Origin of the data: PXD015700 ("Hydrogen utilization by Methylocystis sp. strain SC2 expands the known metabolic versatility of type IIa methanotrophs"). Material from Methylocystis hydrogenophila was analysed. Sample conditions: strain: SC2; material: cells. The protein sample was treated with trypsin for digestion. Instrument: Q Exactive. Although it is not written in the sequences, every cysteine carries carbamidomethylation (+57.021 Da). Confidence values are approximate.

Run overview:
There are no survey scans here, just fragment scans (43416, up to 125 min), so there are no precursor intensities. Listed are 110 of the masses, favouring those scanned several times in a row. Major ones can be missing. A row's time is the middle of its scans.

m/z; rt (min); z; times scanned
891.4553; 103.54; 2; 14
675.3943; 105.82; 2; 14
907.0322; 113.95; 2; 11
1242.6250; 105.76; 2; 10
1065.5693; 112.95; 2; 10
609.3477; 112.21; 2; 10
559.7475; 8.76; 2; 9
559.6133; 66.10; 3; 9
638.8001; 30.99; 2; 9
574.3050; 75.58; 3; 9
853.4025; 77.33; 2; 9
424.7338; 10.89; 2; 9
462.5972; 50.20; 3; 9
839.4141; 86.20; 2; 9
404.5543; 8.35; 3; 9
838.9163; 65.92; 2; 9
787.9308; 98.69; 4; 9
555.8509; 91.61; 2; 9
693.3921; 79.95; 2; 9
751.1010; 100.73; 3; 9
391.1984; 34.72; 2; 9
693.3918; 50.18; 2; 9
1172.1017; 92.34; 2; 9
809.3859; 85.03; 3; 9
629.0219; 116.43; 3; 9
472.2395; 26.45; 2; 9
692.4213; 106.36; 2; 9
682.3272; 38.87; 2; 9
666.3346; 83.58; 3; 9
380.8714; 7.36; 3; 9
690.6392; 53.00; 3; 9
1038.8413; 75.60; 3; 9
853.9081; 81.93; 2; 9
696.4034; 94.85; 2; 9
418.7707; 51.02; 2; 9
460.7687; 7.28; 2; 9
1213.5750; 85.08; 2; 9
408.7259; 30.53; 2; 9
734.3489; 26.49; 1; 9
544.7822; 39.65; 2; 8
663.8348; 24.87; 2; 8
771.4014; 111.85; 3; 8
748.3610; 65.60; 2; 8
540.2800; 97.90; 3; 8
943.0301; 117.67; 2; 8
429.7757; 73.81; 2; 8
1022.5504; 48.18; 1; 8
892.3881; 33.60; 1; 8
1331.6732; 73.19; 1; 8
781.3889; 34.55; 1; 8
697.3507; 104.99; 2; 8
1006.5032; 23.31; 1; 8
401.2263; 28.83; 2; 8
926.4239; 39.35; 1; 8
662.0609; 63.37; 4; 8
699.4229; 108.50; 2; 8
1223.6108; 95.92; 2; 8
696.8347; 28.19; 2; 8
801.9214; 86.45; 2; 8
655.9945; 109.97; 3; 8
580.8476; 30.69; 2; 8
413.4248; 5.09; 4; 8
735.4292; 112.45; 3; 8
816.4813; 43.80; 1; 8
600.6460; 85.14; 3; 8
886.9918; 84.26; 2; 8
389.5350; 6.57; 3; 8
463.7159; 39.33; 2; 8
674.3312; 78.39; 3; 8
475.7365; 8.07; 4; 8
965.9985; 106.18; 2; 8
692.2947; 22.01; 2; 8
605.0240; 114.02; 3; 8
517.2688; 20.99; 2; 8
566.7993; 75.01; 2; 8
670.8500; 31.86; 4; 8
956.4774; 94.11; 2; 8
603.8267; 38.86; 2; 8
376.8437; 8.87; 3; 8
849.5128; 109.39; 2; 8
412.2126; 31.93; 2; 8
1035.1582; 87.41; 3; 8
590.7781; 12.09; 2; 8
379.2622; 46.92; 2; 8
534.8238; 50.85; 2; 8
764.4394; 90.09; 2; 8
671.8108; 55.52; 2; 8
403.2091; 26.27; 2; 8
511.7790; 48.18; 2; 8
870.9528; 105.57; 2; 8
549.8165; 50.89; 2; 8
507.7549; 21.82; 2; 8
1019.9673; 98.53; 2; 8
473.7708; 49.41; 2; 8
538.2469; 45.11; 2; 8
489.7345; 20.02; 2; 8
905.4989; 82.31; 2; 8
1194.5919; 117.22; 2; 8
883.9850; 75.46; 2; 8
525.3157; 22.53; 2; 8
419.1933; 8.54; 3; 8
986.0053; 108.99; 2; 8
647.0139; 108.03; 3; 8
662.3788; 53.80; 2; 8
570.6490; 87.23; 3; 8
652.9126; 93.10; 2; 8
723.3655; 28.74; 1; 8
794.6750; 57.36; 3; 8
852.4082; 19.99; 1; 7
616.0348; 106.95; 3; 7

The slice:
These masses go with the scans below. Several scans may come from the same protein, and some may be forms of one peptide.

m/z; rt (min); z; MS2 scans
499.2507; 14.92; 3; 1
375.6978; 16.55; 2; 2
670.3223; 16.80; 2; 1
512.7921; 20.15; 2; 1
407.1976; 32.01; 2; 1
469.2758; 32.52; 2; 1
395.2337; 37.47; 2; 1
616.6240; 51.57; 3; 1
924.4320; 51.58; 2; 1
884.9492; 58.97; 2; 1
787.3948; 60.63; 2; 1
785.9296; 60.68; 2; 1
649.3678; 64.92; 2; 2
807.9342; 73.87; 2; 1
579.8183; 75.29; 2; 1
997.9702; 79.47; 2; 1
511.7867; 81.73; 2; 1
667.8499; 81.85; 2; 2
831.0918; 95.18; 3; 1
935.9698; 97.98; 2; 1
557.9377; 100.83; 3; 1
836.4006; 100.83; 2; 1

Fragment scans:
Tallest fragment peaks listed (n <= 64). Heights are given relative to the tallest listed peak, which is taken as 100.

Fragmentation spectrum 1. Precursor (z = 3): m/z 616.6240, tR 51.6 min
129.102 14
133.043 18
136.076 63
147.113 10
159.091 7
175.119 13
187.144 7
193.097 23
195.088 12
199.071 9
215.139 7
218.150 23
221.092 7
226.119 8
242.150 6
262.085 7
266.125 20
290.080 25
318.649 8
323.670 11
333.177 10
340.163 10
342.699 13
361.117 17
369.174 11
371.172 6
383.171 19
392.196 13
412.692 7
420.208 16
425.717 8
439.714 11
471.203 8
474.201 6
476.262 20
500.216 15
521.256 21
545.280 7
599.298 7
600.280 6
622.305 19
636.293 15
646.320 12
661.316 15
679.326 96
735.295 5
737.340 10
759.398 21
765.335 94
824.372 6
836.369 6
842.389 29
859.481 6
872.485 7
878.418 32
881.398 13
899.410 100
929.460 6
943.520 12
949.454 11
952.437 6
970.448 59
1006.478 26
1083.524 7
Assignment: GHAPLCELAGYGTTSDAK (near certain)
From: Nodulation protein E (F7D13_14135, A0ABX6EKY9, Methylocystis rosea)
Peaks accounted for: 147.113 = y1 +K | 218.150 = y2 +A | 333.177 = y3 +D | 420.208 = y4 +S | 521.256 = y5 +T | 622.305 = y6 +T | 679.326 = y7 +G | 340.163 = y7^2 | 842.389 = y8 +Y | 899.410 = y9 +G | 970.448 = y10 +A | 1083.524 = y11 +L | 195.088 = b2 +GH | 266.125 = b3 +A | 476.262 = b5 +PL | 636.293 = b6 +C | 318.649 = b6^2 | 765.335 = b7 +E | 383.171 = b7^2 | 878.418 = b8 +L | 439.714 = b8^2 | 949.454 = b9 +A | 1006.478 = b10 +G | 129.102 = y1-H2O | 661.316 = y7-H2O | 824.372 = y8-H2O | 412.692 = y8-H2O^2 | 881.398 = y9-H2O | 952.437 = y10-H2O | 737.340 = a7 | 193.097 = GY-CO internal | 221.092 = GY internal | 242.150 = LAG internal | 262.085 = CE-CO internal | 290.080 = CE internal | 371.172 = PLC internal | 474.201 = CELA internal | 500.216 = PLCE internal | 133.043 = immonium C(cam) | 136.076 = immonium Y

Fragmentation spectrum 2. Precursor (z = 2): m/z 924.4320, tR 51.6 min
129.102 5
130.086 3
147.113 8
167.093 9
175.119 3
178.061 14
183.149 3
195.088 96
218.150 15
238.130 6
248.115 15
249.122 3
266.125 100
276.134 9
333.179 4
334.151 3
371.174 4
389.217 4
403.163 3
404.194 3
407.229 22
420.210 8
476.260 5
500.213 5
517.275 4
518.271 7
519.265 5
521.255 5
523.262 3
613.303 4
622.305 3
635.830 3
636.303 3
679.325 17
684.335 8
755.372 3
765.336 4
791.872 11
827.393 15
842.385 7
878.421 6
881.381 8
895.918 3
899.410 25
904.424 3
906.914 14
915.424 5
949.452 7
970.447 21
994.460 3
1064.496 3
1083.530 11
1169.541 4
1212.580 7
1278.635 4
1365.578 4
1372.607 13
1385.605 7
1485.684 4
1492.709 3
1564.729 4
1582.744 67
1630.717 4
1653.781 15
The same neutral mass as scan 1, at another charge and at about the same time. Recurring here: that scan's y4, y5, y6, y7, y8, y9, y10 and y11.
Assignment: GHAPLCELAGYGTTSDAK (near certain)
From: Nodulation protein E (F7D13_14135, A0ABX6EKY9, Methylocystis rosea)
Peaks accounted for: 147.113 = y1 +K | 218.150 = y2 +A | 333.179 = y3 +D | 420.210 = y4 +S | 521.255 = y5 +T | 622.305 = y6 +T | 679.325 = y7 +G | 842.385 = y8 +Y | 899.410 = y9 +G | 970.447 = y10 +A | 1083.530 = y11 +L | 1212.580 = y12 +E | 1372.607 = y13 +C | 1485.684 = y14 +L | 1582.744 = y15 +P | 791.872 = y15^2 | 1653.781 = y16 +A | 827.393 = y16^2 | 895.918 = y17^2 +H | 195.088 = b2 +GH | 266.125 = b3 +A | 476.260 = b5 +PL | 765.336 = b7 +CE | 878.421 = b8 +L | 949.452 = b9 +A | 1169.541 = b11 +GY | 1630.717 = b16 | 129.102 = y1-H2O | 130.086 = y1-NH3 | 1564.729 = y15-H2O | 248.115 = b3-H2O | 167.093 = a2 | 238.130 = a3 | 915.424 = precursor-H2O^2 | 371.174 = PLC internal | 403.163 = LCE internal | 613.303 = PLCEL internal | 684.335 = PLCELA internal

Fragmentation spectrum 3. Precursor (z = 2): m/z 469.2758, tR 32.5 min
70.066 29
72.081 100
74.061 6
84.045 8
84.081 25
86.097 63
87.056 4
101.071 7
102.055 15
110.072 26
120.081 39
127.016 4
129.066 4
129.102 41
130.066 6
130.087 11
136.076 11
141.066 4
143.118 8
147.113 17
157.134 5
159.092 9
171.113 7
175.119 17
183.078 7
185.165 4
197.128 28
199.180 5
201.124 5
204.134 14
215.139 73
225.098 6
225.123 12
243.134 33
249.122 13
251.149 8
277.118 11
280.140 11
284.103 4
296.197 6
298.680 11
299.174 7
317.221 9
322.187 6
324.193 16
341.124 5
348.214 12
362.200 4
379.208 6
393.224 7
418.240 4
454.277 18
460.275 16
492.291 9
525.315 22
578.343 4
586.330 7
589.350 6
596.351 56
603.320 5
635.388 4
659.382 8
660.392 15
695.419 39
Assignment: ELVAAHLGK (near certain)
From: Lysine--tRNA ligase (lysS, A0A9W6LQF1, Methylocystis echinoides)
Peaks accounted for: 147.113 = y1 +K | 204.134 = y2 +G | 317.221 = y3 +L | 454.277 = y4 +H | 525.315 = y5 +A | 596.351 = y6 +A | 298.680 = y6^2 | 695.419 = y7 +V | 348.214 = y7^2 | 243.134 = b2 +EL | 129.102 = y1-H2O | 130.087 = y1-NH3 | 225.123 = b2-H2O | 324.193 = b3-H2O | 603.320 = b6-H2O | 102.055 = a1 | 215.139 = a2 | 460.275 = precursor-H2O^2 | 143.118 = VA-CO internal | 171.113 = VA internal | 251.149 = HL internal | 280.140 = AAH internal | 322.187 = AHL internal | 379.208 = VAAH internal | 393.224 = AAHL internal | 72.081 = immonium V | 84.045 = immonium E-H2O | 84.081 = immonium K-NH3 | 86.097 = immonium L/I | 110.072 = immonium H

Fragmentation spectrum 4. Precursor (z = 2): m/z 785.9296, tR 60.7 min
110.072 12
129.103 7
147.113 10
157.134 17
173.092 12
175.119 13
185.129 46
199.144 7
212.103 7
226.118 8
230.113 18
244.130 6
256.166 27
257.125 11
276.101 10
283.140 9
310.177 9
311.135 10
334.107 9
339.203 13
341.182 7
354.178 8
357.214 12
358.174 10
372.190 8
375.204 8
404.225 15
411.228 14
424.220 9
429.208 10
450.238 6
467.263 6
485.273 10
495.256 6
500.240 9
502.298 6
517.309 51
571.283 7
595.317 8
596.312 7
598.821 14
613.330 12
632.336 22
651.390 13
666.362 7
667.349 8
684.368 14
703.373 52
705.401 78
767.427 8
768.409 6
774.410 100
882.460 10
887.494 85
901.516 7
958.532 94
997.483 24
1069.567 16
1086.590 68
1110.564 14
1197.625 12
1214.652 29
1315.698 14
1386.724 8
Assignment: IAATQQALAADLGTAR (near certain)
From: Crp/Fnr family transcriptional regulator (EHO51_14225, A0A3G8M9K5, Methylocystis rosea)
Peaks accounted for: 175.119 = y1 +R | 404.225 = y4 +GTA | 517.309 = y5 +L | 632.336 = y6 +D | 703.373 = y7 +A | 774.410 = y8 +A | 887.494 = y9 +L | 958.532 = y10 +A | 1086.590 = y11 +Q | 1214.652 = y12 +Q | 1315.698 = y13 +T | 1386.724 = y14 +A | 185.129 = b2 +IA | 256.166 = b3 +A | 357.214 = b4 +T | 485.273 = b5 +Q | 613.330 = b6 +Q | 684.368 = b7 +A | 1069.567 = y11-NH3 | 1197.625 = y12-NH3 | 598.821 = y12-H2O^2 | 339.203 = b4-H2O | 467.263 = b5-H2O | 595.317 = b6-H2O | 666.362 = b7-H2O | 157.134 = a2 | 173.092 = AT internal | 212.103 = TQ-H2O internal | 226.118 = AAT-H2O internal | 230.113 = TQ internal | 244.130 = AAT internal | 257.125 = QQ internal | 358.174 = TQQ internal | 372.190 = AATQ internal | 429.208 = ATQQ internal

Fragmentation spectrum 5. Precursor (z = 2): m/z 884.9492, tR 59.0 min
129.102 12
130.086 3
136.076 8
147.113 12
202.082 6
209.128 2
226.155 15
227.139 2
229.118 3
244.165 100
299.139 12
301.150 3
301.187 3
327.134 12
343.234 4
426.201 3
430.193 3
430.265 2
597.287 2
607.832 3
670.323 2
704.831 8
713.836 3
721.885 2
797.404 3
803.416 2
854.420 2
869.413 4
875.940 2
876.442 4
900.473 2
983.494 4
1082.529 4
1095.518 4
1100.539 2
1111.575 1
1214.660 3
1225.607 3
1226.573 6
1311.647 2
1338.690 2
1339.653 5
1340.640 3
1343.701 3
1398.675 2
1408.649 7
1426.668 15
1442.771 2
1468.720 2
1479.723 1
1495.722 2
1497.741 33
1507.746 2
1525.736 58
Assignment: YYVEGTRPEMLSVPK (near certain)
From: Nodulation protein E (F7D13_14135, A0ABX6EKY9, Methylocystis rosea)
Peaks accounted for: 147.113 = y1 +K | 244.165 = y2 +P | 343.234 = y3 +V | 430.265 = y4 +S | 900.473 = y8 | 1214.660 = y11 +GTR | 607.832 = y11^2 | 1343.701 = y12 +E | 1442.771 = y13 +V | 721.885 = y13^2 | 803.416 = y14^2 +Y | 327.134 = b2 +YY | 426.201 = b3 +V | 869.413 = b7 | 1095.518 = b9 +PE | 1226.573 = b10 +M | 1339.653 = b11 +L | 670.323 = b11^2 | 1426.668 = b12 +S | 713.836 = b12^2 | 1525.736 = b13 +V | 129.102 = y1-H2O | 130.086 = y1-NH3 | 226.155 = y2-H2O | 227.139 = y2-NH3 | 1408.649 = b12-H2O | 704.831 = b12-H2O^2 | 1507.746 = b13-H2O | 299.139 = a2 | 1311.647 = a11 | 1398.675 = a12 | 1497.741 = a13 | 875.940 = precursor-H2O^2 | 876.442 = precursor-NH3^2 | 229.118 = VE internal | 136.076 = immonium Y

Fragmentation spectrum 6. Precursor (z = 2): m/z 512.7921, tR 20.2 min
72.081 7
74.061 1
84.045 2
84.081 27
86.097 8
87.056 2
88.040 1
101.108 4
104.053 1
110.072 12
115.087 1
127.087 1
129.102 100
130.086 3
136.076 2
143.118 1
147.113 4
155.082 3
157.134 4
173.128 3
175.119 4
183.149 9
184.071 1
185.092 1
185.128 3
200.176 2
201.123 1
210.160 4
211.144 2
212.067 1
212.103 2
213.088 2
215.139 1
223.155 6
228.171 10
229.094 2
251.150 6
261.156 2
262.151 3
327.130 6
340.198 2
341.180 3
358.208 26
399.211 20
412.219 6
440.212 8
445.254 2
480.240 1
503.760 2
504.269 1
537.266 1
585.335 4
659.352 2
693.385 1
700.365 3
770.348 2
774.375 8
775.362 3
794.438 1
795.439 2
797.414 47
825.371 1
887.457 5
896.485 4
Assignment: KVPDNIPNK (near certain)
From: Lysine--tRNA ligase (lysS, A0A9W6LQF1, Methylocystis echinoides)
Peaks accounted for: 147.113 = y1 +K | 261.156 = y2 +N | 358.208 = y3 +P | 585.335 = y5 +NI | 700.365 = y6 +D | 797.414 = y7 +P | 399.211 = y7^2 | 896.485 = y8 +V | 228.171 = b2 +KV | 129.102 = y1-H2O | 130.086 = y1-NH3 | 340.198 = y3-H2O | 341.180 = y3-NH3 | 210.160 = b2-H2O | 211.144 = b2-NH3 | 537.266 = b5-NH3 | 101.108 = a1 | 200.176 = a2 | 327.130 = PDN internal | 440.212 = PDNI internal | 72.081 = immonium V | 84.081 = immonium K-NH3 | 86.097 = immonium L/I | 87.056 = immonium N | 88.040 = immonium D

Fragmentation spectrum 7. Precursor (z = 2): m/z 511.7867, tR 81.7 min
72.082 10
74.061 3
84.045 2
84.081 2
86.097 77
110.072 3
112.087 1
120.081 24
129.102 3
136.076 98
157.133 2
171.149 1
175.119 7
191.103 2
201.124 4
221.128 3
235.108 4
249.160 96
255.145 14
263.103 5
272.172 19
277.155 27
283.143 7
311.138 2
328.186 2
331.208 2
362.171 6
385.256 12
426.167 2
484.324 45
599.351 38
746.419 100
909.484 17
Assignment: LYFDVIPR (near certain)
From: Lysine--tRNA ligase (lysS, A0A9W6LQF1, Methylocystis echinoides)
Peaks accounted for: 175.119 = y1 +R | 272.172 = y2 +P | 385.256 = y3 +I | 484.324 = y4 +V | 599.351 = y5 +D | 746.419 = y6 +F | 909.484 = y7 +Y | 277.155 = b2 +LY | 255.145 = y2-NH3 | 249.160 = a2 | 235.108 = FD-CO internal | 263.103 = FD internal | 283.143 = YF-CO internal | 311.138 = YF internal | 328.186 = DVI internal | 362.171 = FDV internal | 426.167 = YFD internal | 72.082 = immonium V | 86.097 = immonium L/I | 112.087 = immonium R-NH3 | 120.081 = immonium F | 136.076 = immonium Y

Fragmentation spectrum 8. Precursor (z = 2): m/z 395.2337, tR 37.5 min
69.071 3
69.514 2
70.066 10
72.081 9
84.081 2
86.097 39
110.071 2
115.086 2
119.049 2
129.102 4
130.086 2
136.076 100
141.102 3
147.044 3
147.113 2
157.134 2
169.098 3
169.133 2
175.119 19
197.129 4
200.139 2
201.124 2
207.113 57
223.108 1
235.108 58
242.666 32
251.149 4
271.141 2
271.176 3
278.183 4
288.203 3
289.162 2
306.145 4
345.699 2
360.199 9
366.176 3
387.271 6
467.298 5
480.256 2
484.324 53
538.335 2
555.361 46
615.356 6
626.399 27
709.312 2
Assignment: YAAPVIR (near certain)
From: Carbamoyl phosphate synthase small chain (carA, A0ABX6ED84, Methylocystis rosea)
Peaks accounted for: 175.119 = y1 +R | 288.203 = y2 +I | 387.271 = y3 +V | 484.324 = y4 +P | 242.666 = y4^2 | 555.361 = y5 +A | 278.183 = y5^2 | 626.399 = y6 +A | 235.108 = b2 +YA | 306.145 = b3 +A | 615.356 = b6 +PVI | 271.176 = y2-NH3 | 467.298 = y4-NH3 | 538.335 = y5-NH3 | 207.113 = a2 | 141.102 = AP-CO internal | 169.098 = AP internal | 169.133 = PV-CO internal | 197.129 = PV internal | 70.066 = immonium P | 72.081 = immonium V | 86.097 = immonium L/I | 136.076 = immonium Y

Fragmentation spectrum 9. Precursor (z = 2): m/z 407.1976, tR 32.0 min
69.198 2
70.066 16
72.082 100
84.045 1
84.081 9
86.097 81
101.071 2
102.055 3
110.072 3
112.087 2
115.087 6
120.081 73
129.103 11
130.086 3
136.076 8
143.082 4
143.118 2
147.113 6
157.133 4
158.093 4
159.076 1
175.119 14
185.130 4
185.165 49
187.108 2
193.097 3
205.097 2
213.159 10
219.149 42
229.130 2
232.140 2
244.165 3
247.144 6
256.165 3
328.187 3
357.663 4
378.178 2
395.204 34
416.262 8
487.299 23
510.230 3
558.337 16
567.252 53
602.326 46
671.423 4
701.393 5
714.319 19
Assignment: VFGDYGR (near certain)
From: Nodulation protein E (F7D13_14135, A0ABX6EKY9, Methylocystis rosea)
Peaks accounted for: 175.119 = y1 +R | 232.140 = y2 +G | 395.204 = y3 +Y | 510.230 = y4 +D | 567.252 = y5 +G | 714.319 = y6 +F | 357.663 = y6^2 | 247.144 = b2 +VF | 158.093 = y1-NH3 | 378.178 = y3-NH3 | 219.149 = a2 | 205.097 = FG internal | 72.082 = immonium V | 112.087 = immonium R-NH3 | 120.081 = immonium F | 136.076 = immonium Y
Apparently also in the isolation window: LVDAGIAR/2 at m/z 407.74, with 213.159 = b2 | 328.187 = b3 | 416.262 = y4 | 487.299 = y5 | 602.326 = y6 | 701.393 = y7

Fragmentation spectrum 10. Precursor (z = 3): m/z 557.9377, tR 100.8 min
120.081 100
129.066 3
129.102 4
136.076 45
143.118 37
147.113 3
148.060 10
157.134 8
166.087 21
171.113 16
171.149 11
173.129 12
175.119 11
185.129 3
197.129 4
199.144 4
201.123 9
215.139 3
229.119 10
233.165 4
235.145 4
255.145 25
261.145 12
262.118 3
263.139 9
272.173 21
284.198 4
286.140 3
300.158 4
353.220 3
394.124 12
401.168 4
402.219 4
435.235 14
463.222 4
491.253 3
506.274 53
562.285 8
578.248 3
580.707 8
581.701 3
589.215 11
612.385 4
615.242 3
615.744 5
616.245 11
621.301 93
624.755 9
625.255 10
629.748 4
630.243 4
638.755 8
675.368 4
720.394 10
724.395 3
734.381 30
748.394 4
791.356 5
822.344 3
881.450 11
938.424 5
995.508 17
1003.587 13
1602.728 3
Assignment: AVDDYLNFLDAYPR (near certain)
From: Lysine--tRNA ligase (lysS, A0A9W6LQF1, Methylocystis echinoides)
Peaks accounted for: 175.119 = y1 +R | 272.173 = y2 +P | 435.235 = y3 +Y | 506.274 = y4 +A | 621.301 = y5 +D | 734.381 = y6 +L | 881.450 = y7 +F | 995.508 = y8 +N | 171.113 = b2 +AV | 286.140 = b3 +D | 401.168 = b4 +D | 791.356 = b7 +YLN | 938.424 = b8 +F | 255.145 = y2-NH3 | 143.118 = a2 | 201.123 = LD-CO internal | 229.119 = LD internal | 262.118 = NF internal | 300.158 = LDA internal | 394.124 = DDY internal | 463.222 = LDAY internal | 120.081 = immonium F | 136.076 = immonium Y

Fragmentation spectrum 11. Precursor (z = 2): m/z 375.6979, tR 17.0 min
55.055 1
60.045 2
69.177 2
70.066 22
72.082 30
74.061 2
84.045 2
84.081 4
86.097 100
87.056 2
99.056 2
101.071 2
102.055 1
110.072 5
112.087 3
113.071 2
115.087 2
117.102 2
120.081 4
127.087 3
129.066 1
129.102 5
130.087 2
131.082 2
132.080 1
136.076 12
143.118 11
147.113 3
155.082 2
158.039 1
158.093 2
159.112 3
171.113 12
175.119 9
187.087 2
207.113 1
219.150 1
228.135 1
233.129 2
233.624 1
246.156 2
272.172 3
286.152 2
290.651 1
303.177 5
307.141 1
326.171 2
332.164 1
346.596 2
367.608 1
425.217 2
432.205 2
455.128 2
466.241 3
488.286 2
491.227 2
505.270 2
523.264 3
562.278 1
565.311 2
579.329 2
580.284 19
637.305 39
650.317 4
Assignment: LGGGYGAR (near certain)
From: Carbamoyl phosphate synthase small chain (carA, A0ABX6ED84, Methylocystis rosea)
Peaks accounted for: 175.119 = y1 +R | 246.156 = y2 +A | 303.177 = y3 +G | 466.241 = y4 +Y | 233.624 = y4^2 | 523.264 = y5 +G | 580.284 = y6 +G | 637.305 = y7 +G | 171.113 = b2 +LG | 228.135 = b3 +G | 158.093 = y1-NH3 | 286.152 = y3-NH3 | 143.118 = a2 | 101.071 = GA-CO internal | 129.066 = GA internal | 86.097 = immonium L/I | 112.087 = immonium R-NH3 | 136.076 = immonium Y

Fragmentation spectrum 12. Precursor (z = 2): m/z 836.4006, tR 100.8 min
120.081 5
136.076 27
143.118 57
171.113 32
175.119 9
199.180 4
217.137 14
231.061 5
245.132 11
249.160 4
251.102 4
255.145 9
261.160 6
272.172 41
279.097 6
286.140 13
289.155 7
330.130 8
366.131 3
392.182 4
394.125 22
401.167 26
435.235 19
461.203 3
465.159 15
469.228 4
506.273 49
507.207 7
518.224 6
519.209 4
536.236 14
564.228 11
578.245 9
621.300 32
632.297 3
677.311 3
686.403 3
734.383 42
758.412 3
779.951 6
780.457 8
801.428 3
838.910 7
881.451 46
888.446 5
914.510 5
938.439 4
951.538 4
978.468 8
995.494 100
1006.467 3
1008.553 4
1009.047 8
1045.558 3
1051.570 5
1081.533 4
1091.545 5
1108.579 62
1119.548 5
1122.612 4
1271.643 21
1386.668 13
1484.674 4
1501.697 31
The same neutral mass as scan 10, at another charge and at about the same time. Recurring here: scan 10's y1, y2, y3, y4, y5, y6, y7 and y8.
Assignment: AVDDYLNFLDAYPR (near certain)
From: Lysine--tRNA ligase (lysS, A0A9W6LQF1, Methylocystis echinoides)
Peaks accounted for: 175.119 = y1 +R | 272.172 = y2 +P | 435.235 = y3 +Y | 506.273 = y4 +A | 621.300 = y5 +D | 734.383 = y6 +L | 881.451 = y7 +F | 995.494 = y8 +N | 1108.579 = y9 +L | 1271.643 = y10 +Y | 1386.668 = y11 +D | 1501.697 = y12 +D | 171.113 = b2 +AV | 286.140 = b3 +D | 401.167 = b4 +D | 564.228 = b5 +Y | 677.311 = b6 +L | 255.145 = y2-NH3 | 978.468 = y8-NH3 | 1091.545 = y9-NH3 | 1484.674 = y12-NH3 | 143.118 = a2 | 536.236 = a5 | 231.061 = DD internal | 251.102 = DY-CO internal | 261.160 = FL internal | 279.097 = DY internal | 330.130 = VDD internal | 392.182 = DYL internal | 394.125 = DDY internal | 507.207 = DDYL internal | 120.081 = immonium F | 136.076 = immonium Y

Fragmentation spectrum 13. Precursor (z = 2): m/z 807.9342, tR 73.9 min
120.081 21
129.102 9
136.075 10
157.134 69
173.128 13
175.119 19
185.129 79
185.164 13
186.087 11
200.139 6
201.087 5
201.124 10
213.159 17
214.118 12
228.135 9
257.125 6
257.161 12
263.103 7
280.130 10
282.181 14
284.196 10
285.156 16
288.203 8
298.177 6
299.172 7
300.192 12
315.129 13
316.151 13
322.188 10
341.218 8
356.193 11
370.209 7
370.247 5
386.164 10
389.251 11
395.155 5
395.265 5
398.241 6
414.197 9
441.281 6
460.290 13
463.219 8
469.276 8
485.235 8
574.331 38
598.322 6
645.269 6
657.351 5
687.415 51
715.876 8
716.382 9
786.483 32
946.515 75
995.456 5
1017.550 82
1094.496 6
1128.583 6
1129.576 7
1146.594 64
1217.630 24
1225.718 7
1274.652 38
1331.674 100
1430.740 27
Assignment: AIVGGAEACVINATIR (near certain)
From: Nodulation protein E (F7D13_14135, A0ABX6EKY9, Methylocystis rosea)
Peaks accounted for: 175.119 = y1 +R | 288.203 = y2 +I | 389.251 = y3 +T | 460.290 = y4 +A | 574.331 = y5 +N | 687.415 = y6 +I | 786.483 = y7 +V | 946.515 = y8 +C | 1017.550 = y9 +A | 1146.594 = y10 +E | 1217.630 = y11 +A | 1274.652 = y12 +G | 1331.674 = y13 +G | 1430.740 = y14 +V | 715.876 = y14^2 | 185.129 = b2 +AI | 284.196 = b3 +V | 341.218 = b4 +G | 398.241 = b5 +G | 469.276 = b6 +A | 598.322 = b7 +E | 1128.583 = y10-H2O | 1129.576 = y10-NH3 | 157.134 = a2 | 370.247 = a5 | 441.281 = a6 | 185.164 = IV-CO internal | 186.087 = NA internal | 200.139 = IN-CO internal | 201.087 = AE internal | 213.159 = IV internal | 214.118 = VGG internal | 228.135 = IN internal | 285.156 = VGGA internal | 299.172 = INA internal | 315.129 = GGAE internal | 716.382 = y14^2 13C

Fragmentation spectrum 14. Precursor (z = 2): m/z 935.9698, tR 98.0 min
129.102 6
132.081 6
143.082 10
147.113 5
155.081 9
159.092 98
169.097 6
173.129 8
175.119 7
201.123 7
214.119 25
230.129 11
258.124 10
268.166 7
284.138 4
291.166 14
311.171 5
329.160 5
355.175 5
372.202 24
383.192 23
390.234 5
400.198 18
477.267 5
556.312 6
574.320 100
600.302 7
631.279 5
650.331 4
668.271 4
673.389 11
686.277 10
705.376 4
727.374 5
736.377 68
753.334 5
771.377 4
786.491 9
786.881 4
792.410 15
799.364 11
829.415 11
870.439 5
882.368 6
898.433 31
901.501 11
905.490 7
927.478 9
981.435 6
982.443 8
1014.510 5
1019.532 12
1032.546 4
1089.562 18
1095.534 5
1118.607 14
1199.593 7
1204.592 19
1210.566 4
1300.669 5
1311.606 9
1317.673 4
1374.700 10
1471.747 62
Assignment: AAAWPGIDGMDLVPSVGSK (near certain)
From: Carbamoyl phosphate synthase small chain (carA, A0ABX6ED84, Methylocystis rosea)
Peaks accounted for: 147.113 = y1 +K | 291.166 = y3 +GS | 390.234 = y4 +V | 477.267 = y5 +S | 574.320 = y6 +P | 673.389 = y7 +V | 901.501 = y9 +DL | 1032.546 = y10 +M | 1089.562 = y11 +G | 1204.592 = y12 +D | 1317.673 = y13 +I | 1374.700 = y14 +G | 1471.747 = y15 +P | 736.377 = y15^2 | 829.415 = y16^2 +W | 143.082 = b2 +AA | 214.119 = b3 +A | 400.198 = b4 +W | 129.102 = y1-H2O | 556.312 = y6-H2O | 650.331 = y13-H2O^2 | 727.374 = y15-H2O^2 | 372.202 = a4 | 155.081 = PG internal | 230.129 = AW-CO internal | 258.124 = AW internal | 268.166 = PGI internal | 284.138 = WP internal | 329.160 = AAW internal | 355.175 = AWP internal | 383.192 = PGID internal | 159.092 = immonium W

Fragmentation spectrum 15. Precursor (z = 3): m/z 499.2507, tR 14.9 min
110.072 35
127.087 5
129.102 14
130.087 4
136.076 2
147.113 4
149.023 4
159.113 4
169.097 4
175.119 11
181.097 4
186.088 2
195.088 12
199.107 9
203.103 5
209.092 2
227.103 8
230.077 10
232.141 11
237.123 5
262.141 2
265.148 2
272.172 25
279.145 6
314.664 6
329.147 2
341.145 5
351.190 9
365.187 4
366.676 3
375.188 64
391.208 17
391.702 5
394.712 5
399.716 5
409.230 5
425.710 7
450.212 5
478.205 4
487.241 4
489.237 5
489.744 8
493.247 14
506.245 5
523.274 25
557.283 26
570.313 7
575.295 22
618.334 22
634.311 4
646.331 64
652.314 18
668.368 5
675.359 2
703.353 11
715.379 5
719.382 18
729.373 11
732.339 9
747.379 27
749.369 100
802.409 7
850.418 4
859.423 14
Assignment: RYAPTASPENHPR (near certain)
From: Lysine--tRNA ligase (lysS, A0A9W6LQF1, Methylocystis echinoides)
Peaks accounted for: 175.119 = y1 +R | 272.172 = y2 +P | 409.230 = y3 +H | 523.274 = y4 +N | 262.141 = y4^2 | 652.314 = y5 +E | 749.369 = y6 +P | 375.188 = y6^2 | 391.208 = b3 +RYA | 747.379 = b7 | 487.241 = b9^2 +PE | 506.245 = y4-NH3 | 634.311 = y5-H2O | 732.339 = y6-NH3 | 366.676 = y6-NH3^2 | 729.373 = b7-H2O | 365.187 = b7-H2O^2 | 719.382 = a7 | 493.247 = precursor-H2O^3 | 169.097 = AP internal | 181.097 = PT-H2O internal | 199.107 = PT internal | 209.092 = PE-H2O internal | 227.103 = PE internal | 341.145 = PEN internal | 478.205 = PENH internal | 110.072 = immonium H | 136.076 = immonium Y

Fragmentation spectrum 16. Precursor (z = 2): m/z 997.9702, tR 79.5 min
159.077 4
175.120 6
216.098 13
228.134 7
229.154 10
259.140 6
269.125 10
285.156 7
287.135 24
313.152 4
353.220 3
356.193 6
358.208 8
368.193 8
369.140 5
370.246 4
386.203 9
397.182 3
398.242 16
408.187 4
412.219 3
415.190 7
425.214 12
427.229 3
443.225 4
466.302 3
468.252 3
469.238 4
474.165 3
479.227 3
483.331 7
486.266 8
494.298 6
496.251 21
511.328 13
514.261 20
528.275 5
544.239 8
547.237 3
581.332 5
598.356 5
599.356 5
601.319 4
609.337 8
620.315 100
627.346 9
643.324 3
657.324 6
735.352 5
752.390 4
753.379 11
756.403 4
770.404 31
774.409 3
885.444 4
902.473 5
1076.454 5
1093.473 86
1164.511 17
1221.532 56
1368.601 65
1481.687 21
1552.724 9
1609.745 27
Assignment: SAGAVGAIFGAPCTDPSNFR (near certain)
From: Carbamoyl phosphate synthase small chain (carA, A0ABX6ED84, Methylocystis rosea)
Peaks accounted for: 175.120 = y1 +R | 620.315 = y5 | 1093.473 = y9 | 1164.511 = y10 +A | 1221.532 = y11 +G | 1368.601 = y12 +F | 1481.687 = y13 +I | 1552.724 = y14 +A | 1609.745 = y15 +G | 159.077 = b2 +SA | 216.098 = b3 +G | 287.135 = b4 +A | 386.203 = b5 +V | 443.225 = b6 +G | 514.261 = b7 +A | 627.346 = b8 +I | 774.409 = b9 +F | 902.473 = b11 +GA | 1076.454 = y9-NH3 | 269.125 = b4-H2O | 368.193 = b5-H2O | 425.214 = b6-H2O | 496.251 = b7-H2O | 609.337 = b8-H2O | 756.403 = b9-H2O | 259.140 = a4 | 358.208 = a5 | 486.266 = a7 | 599.356 = a8 | 228.134 = GAV internal | 285.156 = GAVG internal | 474.165 = PCTD internal

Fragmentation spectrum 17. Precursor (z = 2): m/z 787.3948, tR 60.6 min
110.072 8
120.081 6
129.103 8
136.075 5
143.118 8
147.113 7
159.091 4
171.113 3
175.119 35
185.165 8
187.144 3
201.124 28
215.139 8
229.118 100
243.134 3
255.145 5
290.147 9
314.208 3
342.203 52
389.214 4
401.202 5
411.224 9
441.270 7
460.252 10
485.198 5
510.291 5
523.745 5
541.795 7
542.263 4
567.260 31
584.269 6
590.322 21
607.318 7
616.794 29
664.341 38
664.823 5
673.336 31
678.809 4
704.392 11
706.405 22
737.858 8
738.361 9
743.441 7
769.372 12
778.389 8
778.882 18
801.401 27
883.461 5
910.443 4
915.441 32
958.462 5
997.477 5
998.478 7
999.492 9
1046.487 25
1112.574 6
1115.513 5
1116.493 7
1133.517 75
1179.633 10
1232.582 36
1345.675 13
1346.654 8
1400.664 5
Assignment: VEIVSMNHGFAVDR (near certain)
From: Carbamoyl phosphate synthase small chain (carA, A0ABX6ED84, Methylocystis rosea)
Peaks accounted for: 175.119 = y1 +R | 290.147 = y2 +D | 389.214 = y3 +V | 460.252 = y4 +A | 607.318 = y5 +F | 664.341 = y6 +G | 801.401 = y7 +H | 401.202 = y7^2 | 915.441 = y8 +N | 1046.487 = y9 +M | 523.745 = y9^2 | 1133.517 = y10 +S | 567.260 = y10^2 | 1232.582 = y11 +V | 616.794 = y11^2 | 1345.675 = y12 +I | 673.336 = y12^2 | 737.858 = y13^2 +E | 229.118 = b2 +VE | 342.203 = b3 +I | 441.270 = b4 +V | 910.443 = b8 | 1115.513 = y10-H2O | 1116.493 = y10-NH3 | 664.823 = y12-NH3^2 | 510.291 = b5-H2O | 201.124 = a2 | 314.208 = a3 | 778.389 = precursor-H2O^2 | 778.882 = precursor-NH3^2 | 143.118 = AV-CO internal | 171.113 = AV internal | 215.139 = EI-CO internal | 243.134 = EI internal | 110.072 = immonium H | 120.081 = immonium F | 738.361 = y13^2 13C

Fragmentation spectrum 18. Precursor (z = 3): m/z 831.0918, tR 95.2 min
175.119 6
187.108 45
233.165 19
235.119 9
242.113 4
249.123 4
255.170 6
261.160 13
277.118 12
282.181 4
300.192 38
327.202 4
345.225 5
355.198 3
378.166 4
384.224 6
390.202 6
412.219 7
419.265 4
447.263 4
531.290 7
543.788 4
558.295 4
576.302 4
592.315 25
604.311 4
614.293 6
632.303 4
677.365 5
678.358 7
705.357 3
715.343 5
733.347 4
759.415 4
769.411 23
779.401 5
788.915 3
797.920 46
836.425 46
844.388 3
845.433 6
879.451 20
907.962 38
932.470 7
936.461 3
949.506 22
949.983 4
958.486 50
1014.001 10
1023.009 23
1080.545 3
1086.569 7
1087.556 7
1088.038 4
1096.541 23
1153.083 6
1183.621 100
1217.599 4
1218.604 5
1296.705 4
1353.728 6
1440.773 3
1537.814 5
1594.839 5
Assignment: SVLFETGYGPSGLPHIGTFGEVAR (near certain)
From: Lysine--tRNA ligase (lysS, A0A9W6LQF1, Methylocystis echinoides)
Peaks accounted for: 175.119 = y1 +R | 345.225 = y3 +VA | 531.290 = y5 +GE | 678.358 = y6 +F | 779.401 = y7 +T | 390.202 = y7^2 | 836.425 = y8 +G | 949.506 = y9 +I | 1086.569 = y10 +H | 543.788 = y10^2 | 1183.621 = y11 +P | 592.315 = y11^2 | 1296.705 = y12 +L | 1353.728 = y13 +G | 677.365 = y13^2 | 1537.814 = y15 +PS | 769.411 = y15^2 | 1594.839 = y16 +G | 797.920 = y16^2 | 879.451 = y17^2 +Y | 907.962 = y18^2 +G | 958.486 = y19^2 +T | 1023.009 = y20^2 +E | 1096.541 = y21^2 +F | 1153.083 = y22^2 +L | 187.108 = b2 +SV | 300.192 = b3 +L | 447.263 = b4 +F | 576.302 = b5 +E | 788.915 = y16-H2O^2 | 1014.001 = y20-H2O^2 | 1088.038 = y21-NH3^2 | 282.181 = b3-H2O | 558.295 = b5-H2O | 419.265 = a4 | 233.165 = LF-CO internal | 235.119 = PH internal | 242.113 = GPS internal | 249.123 = TF internal | 261.160 = LF internal | 277.118 = FE internal | 355.198 = PSGL internal | 378.166 = FET internal

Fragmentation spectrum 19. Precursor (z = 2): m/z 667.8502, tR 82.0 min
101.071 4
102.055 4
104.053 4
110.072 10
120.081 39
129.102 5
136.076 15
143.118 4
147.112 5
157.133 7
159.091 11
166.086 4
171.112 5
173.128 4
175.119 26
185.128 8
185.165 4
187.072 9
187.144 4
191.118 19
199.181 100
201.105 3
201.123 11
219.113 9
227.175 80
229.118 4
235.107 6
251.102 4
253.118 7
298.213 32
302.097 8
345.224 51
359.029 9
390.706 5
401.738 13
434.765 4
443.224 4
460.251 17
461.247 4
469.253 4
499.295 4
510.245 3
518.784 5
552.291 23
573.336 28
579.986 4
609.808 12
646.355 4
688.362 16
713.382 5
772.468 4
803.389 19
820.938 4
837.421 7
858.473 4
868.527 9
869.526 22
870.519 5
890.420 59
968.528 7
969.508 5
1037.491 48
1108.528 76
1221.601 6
Assignment: LLAFSDDLDGLR (near certain)
From: a variant or close relative of Lysine--tRNA ligase (lysS, A0A9W6LQF1, Methylocystis echinoides)
Peaks accounted for: 175.119 = y1 +R | 345.224 = y3 +GL | 460.251 = y4 +D | 573.336 = y5 +L | 688.362 = y6 +D | 803.389 = y7 +D | 890.420 = y8 +S | 1037.491 = y9 +F | 1108.528 = y10 +A | 1221.601 = y11 +L | 227.175 = b2 +LL | 298.213 = b3 +A | 443.224 = y4-NH3 | 510.245 = y9-H2O^2 | 199.181 = a2 | 143.118 = GL-CO internal | 157.133 = LA-CO internal | 171.112 = GL internal | 185.128 = LA internal | 191.118 = AF-CO internal | 201.123 = DL-CO internal | 219.113 = AF internal | 229.118 = DL internal | 235.107 = FS internal | 120.081 = immonium F

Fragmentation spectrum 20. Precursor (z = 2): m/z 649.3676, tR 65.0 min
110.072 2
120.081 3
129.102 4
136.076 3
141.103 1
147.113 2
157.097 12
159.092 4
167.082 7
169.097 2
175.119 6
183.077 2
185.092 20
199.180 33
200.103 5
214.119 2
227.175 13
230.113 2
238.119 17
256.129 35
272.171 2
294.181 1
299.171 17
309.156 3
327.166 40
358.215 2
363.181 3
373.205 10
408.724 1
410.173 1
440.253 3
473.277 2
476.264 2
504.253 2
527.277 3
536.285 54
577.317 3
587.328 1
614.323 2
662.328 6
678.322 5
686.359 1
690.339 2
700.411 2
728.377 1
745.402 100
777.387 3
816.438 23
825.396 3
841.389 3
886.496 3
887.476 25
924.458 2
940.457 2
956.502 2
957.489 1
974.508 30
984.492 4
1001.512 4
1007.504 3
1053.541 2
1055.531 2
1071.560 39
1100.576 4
Assignment: LIPSAAPATLGMR (near certain)
From: Nodulation protein E (F7D13_14135, A0ABX6EKY9, Methylocystis rosea)
Peaks accounted for: 175.119 = y1 +R | 363.181 = y3 +GM | 476.264 = y4 +L | 577.317 = y5 +T | 745.402 = y7 +PA | 373.205 = y7^2 | 816.438 = y8 +A | 408.724 = y8^2 | 887.476 = y9 +A | 974.508 = y10 +S | 1071.560 = y11 +P | 536.285 = y11^2 | 227.175 = b2 +LI | 728.377 = y7-NH3 | 956.502 = y10-H2O | 957.489 = y10-NH3 | 1053.541 = y11-H2O | 527.277 = y11-H2O^2 | 199.180 = a2 | 141.103 = AP-CO internal | 157.097 = PS-CO internal | 167.082 = PS-H2O internal | 169.097 = AP internal | 185.092 = PS internal | 230.113 = SAA internal | 238.119 = PSA-H2O internal | 256.129 = PSA internal | 327.166 = PSAA internal | 440.253 = PATLG internal

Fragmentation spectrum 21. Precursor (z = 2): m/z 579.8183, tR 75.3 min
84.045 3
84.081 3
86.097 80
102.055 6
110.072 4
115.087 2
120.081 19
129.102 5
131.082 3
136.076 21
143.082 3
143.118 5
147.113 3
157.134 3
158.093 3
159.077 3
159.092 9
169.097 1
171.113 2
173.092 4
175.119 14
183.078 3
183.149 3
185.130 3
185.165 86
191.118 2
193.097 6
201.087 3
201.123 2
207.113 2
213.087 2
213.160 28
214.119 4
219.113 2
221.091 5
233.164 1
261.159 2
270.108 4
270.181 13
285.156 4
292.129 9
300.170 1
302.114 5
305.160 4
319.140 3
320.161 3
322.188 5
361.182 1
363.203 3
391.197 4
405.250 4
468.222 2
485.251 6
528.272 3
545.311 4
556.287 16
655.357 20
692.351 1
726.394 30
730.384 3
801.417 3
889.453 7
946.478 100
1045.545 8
Assignment: LVGYAVAYFR (near certain)
From: Lysine--tRNA ligase (lysS, A0A9W6LQF1, Methylocystis echinoides)
Peaks accounted for: 175.119 = y1 +R | 322.188 = y2 +F | 485.251 = y3 +Y | 556.287 = y4 +A | 655.357 = y5 +V | 726.394 = y6 +A | 889.453 = y7 +Y | 946.478 = y8 +G | 1045.545 = y9 +V | 213.160 = b2 +LV | 270.181 = b3 +G | 158.093 = y1-NH3 | 305.160 = y2-NH3 | 468.222 = y3-NH3 | 185.165 = a2 | 143.118 = AV-CO internal | 171.113 = AV internal | 193.097 = GY-CO internal | 221.091 = GY internal | 292.129 = GYA internal | 320.161 = VGY internal | 391.197 = VGYA internal | 86.097 = immonium L/I | 120.081 = immonium F | 136.076 = immonium Y

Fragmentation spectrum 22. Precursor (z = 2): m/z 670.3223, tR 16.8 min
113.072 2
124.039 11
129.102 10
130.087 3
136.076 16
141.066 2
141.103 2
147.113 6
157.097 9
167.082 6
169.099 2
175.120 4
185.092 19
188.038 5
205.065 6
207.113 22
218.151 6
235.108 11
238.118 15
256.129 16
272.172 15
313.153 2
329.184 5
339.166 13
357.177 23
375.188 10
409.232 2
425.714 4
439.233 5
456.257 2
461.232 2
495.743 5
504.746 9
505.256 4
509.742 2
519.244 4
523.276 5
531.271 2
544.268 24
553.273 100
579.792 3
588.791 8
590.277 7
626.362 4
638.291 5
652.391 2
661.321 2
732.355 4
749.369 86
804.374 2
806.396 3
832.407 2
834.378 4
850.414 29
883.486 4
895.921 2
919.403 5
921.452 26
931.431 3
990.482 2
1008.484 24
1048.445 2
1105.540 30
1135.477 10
Relative to scan 15, this peptide measures about 156.10 Da lighter. Shared peaks include scan 15's y1, y2, y3, y4, y6 and y6^2. Shifted by that mass: scan 15's b3 to 235.108 (b2 here).
Assignment: YAPTASPENHPR (near certain)
From: Lysine--tRNA ligase (lysS, A0A9W6LQF1, Methylocystis echinoides)
Peaks accounted for: 175.120 = y1 +R | 272.172 = y2 +P | 409.232 = y3 +H | 523.276 = y4 +N | 749.369 = y6 +PE | 375.188 = y6^2 | 1008.484 = y9 +TAS | 504.746 = y9^2 | 1105.540 = y10 +P | 553.273 = y10^2 | 588.791 = y11^2 +A | 235.108 = b2 +YA | 990.482 = y9-H2O | 495.743 = y9-H2O^2 | 544.268 = y10-H2O^2 | 207.113 = a2 | 661.321 = precursor-H2O^2 | 141.103 = AP-CO internal | 157.097 = SP-CO internal | 167.082 = SP-H2O internal | 169.099 = AP internal | 185.092 = SP internal | 238.118 = ASP-H2O internal | 256.129 = ASP internal | 357.177 = PTAS internal | 136.076 = immonium Y
Apparently also in the isolation window: GM(ox)SEDDVAADDAK/2 at m/z 670.27, with 147.113 = y1 | 205.065 = b2 | 218.151 = y2 | 519.244 = y5 | 590.277 = y6 | 804.374 = y8 | 919.403 = y9 | 1048.445 = y10 | 1135.477 = y11

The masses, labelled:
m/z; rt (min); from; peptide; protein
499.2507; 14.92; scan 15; RYAPTASPENHPR; lysS
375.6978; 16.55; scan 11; LGGGYGAR; carA
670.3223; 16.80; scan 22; YAPTASPENHPR; lysS
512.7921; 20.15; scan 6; KVPDNIPNK; lysS
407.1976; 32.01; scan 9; VFGDYGR; Nodulation protein E (A0ABX6EKY9)
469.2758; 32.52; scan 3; ELVAAHLGK; lysS
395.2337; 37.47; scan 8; YAAPVIR; carA
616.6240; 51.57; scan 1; GHAPLCELAGYGTTSDAK; Nodulation protein E (A0ABX6EKY9)
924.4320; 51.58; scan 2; GHAPLCELAGYGTTSDAK; Nodulation protein E (A0ABX6EKY9)
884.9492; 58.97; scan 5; YYVEGTRPEMLSVPK; Nodulation protein E (A0ABX6EKY9)
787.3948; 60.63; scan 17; VEIVSMNHGFAVDR; carA
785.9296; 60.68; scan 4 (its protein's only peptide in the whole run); IAATQQALAADLGTAR; Crp/Fnr family transcriptional regulator (A0A3G8M9K5) (rests on one peptide)
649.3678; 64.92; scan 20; LIPSAAPATLGMR; Nodulation protein E (A0ABX6EKY9)
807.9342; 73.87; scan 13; AIVGGAEACVINATIR; Nodulation protein E (A0ABX6EKY9)
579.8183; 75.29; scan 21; LVGYAVAYFR; lysS
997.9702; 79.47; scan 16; SAGAVGAIFGAPCTDPSNFR; carA
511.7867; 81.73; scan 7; LYFDVIPR; lysS
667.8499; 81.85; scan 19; LLAFSDDLDGLR; a variant or close relative of lysS
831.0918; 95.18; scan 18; SVLFETGYGPSGLPHIGTFGEVAR; lysS
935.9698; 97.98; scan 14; AAAWPGIDGMDLVPSVGSK; carA
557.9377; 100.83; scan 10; AVDDYLNFLDAYPR; lysS
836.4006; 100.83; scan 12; AVDDYLNFLDAYPR; lysS

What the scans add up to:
- Scans 1, 2, 5, 9, 13 and 20: 5 peptides of Nodulation protein E (F7D13_14135, A0ABX6EKY9, Methylocystis rosea). These scans cover residues 129-156, 192-207, 251-268 and 320-326 of its 411 residues.
- Scans 3, 6, 7, 10, 12, 15, 18, 19, 21 and 22: 9 peptides of Lysine--tRNA ligase (lysS, A0A9W6LQF1, Methylocystis echinoides) or of its close relatives.
- Scans 8, 11, 14, 16 and 17: 5 peptides of Carbamoyl phosphate synthase small chain (carA, A0ABX6ED84, Methylocystis rosea). These scans cover residues 89-108, 164-182, 194-201, 266-272 and 321-334 of its 396 residues.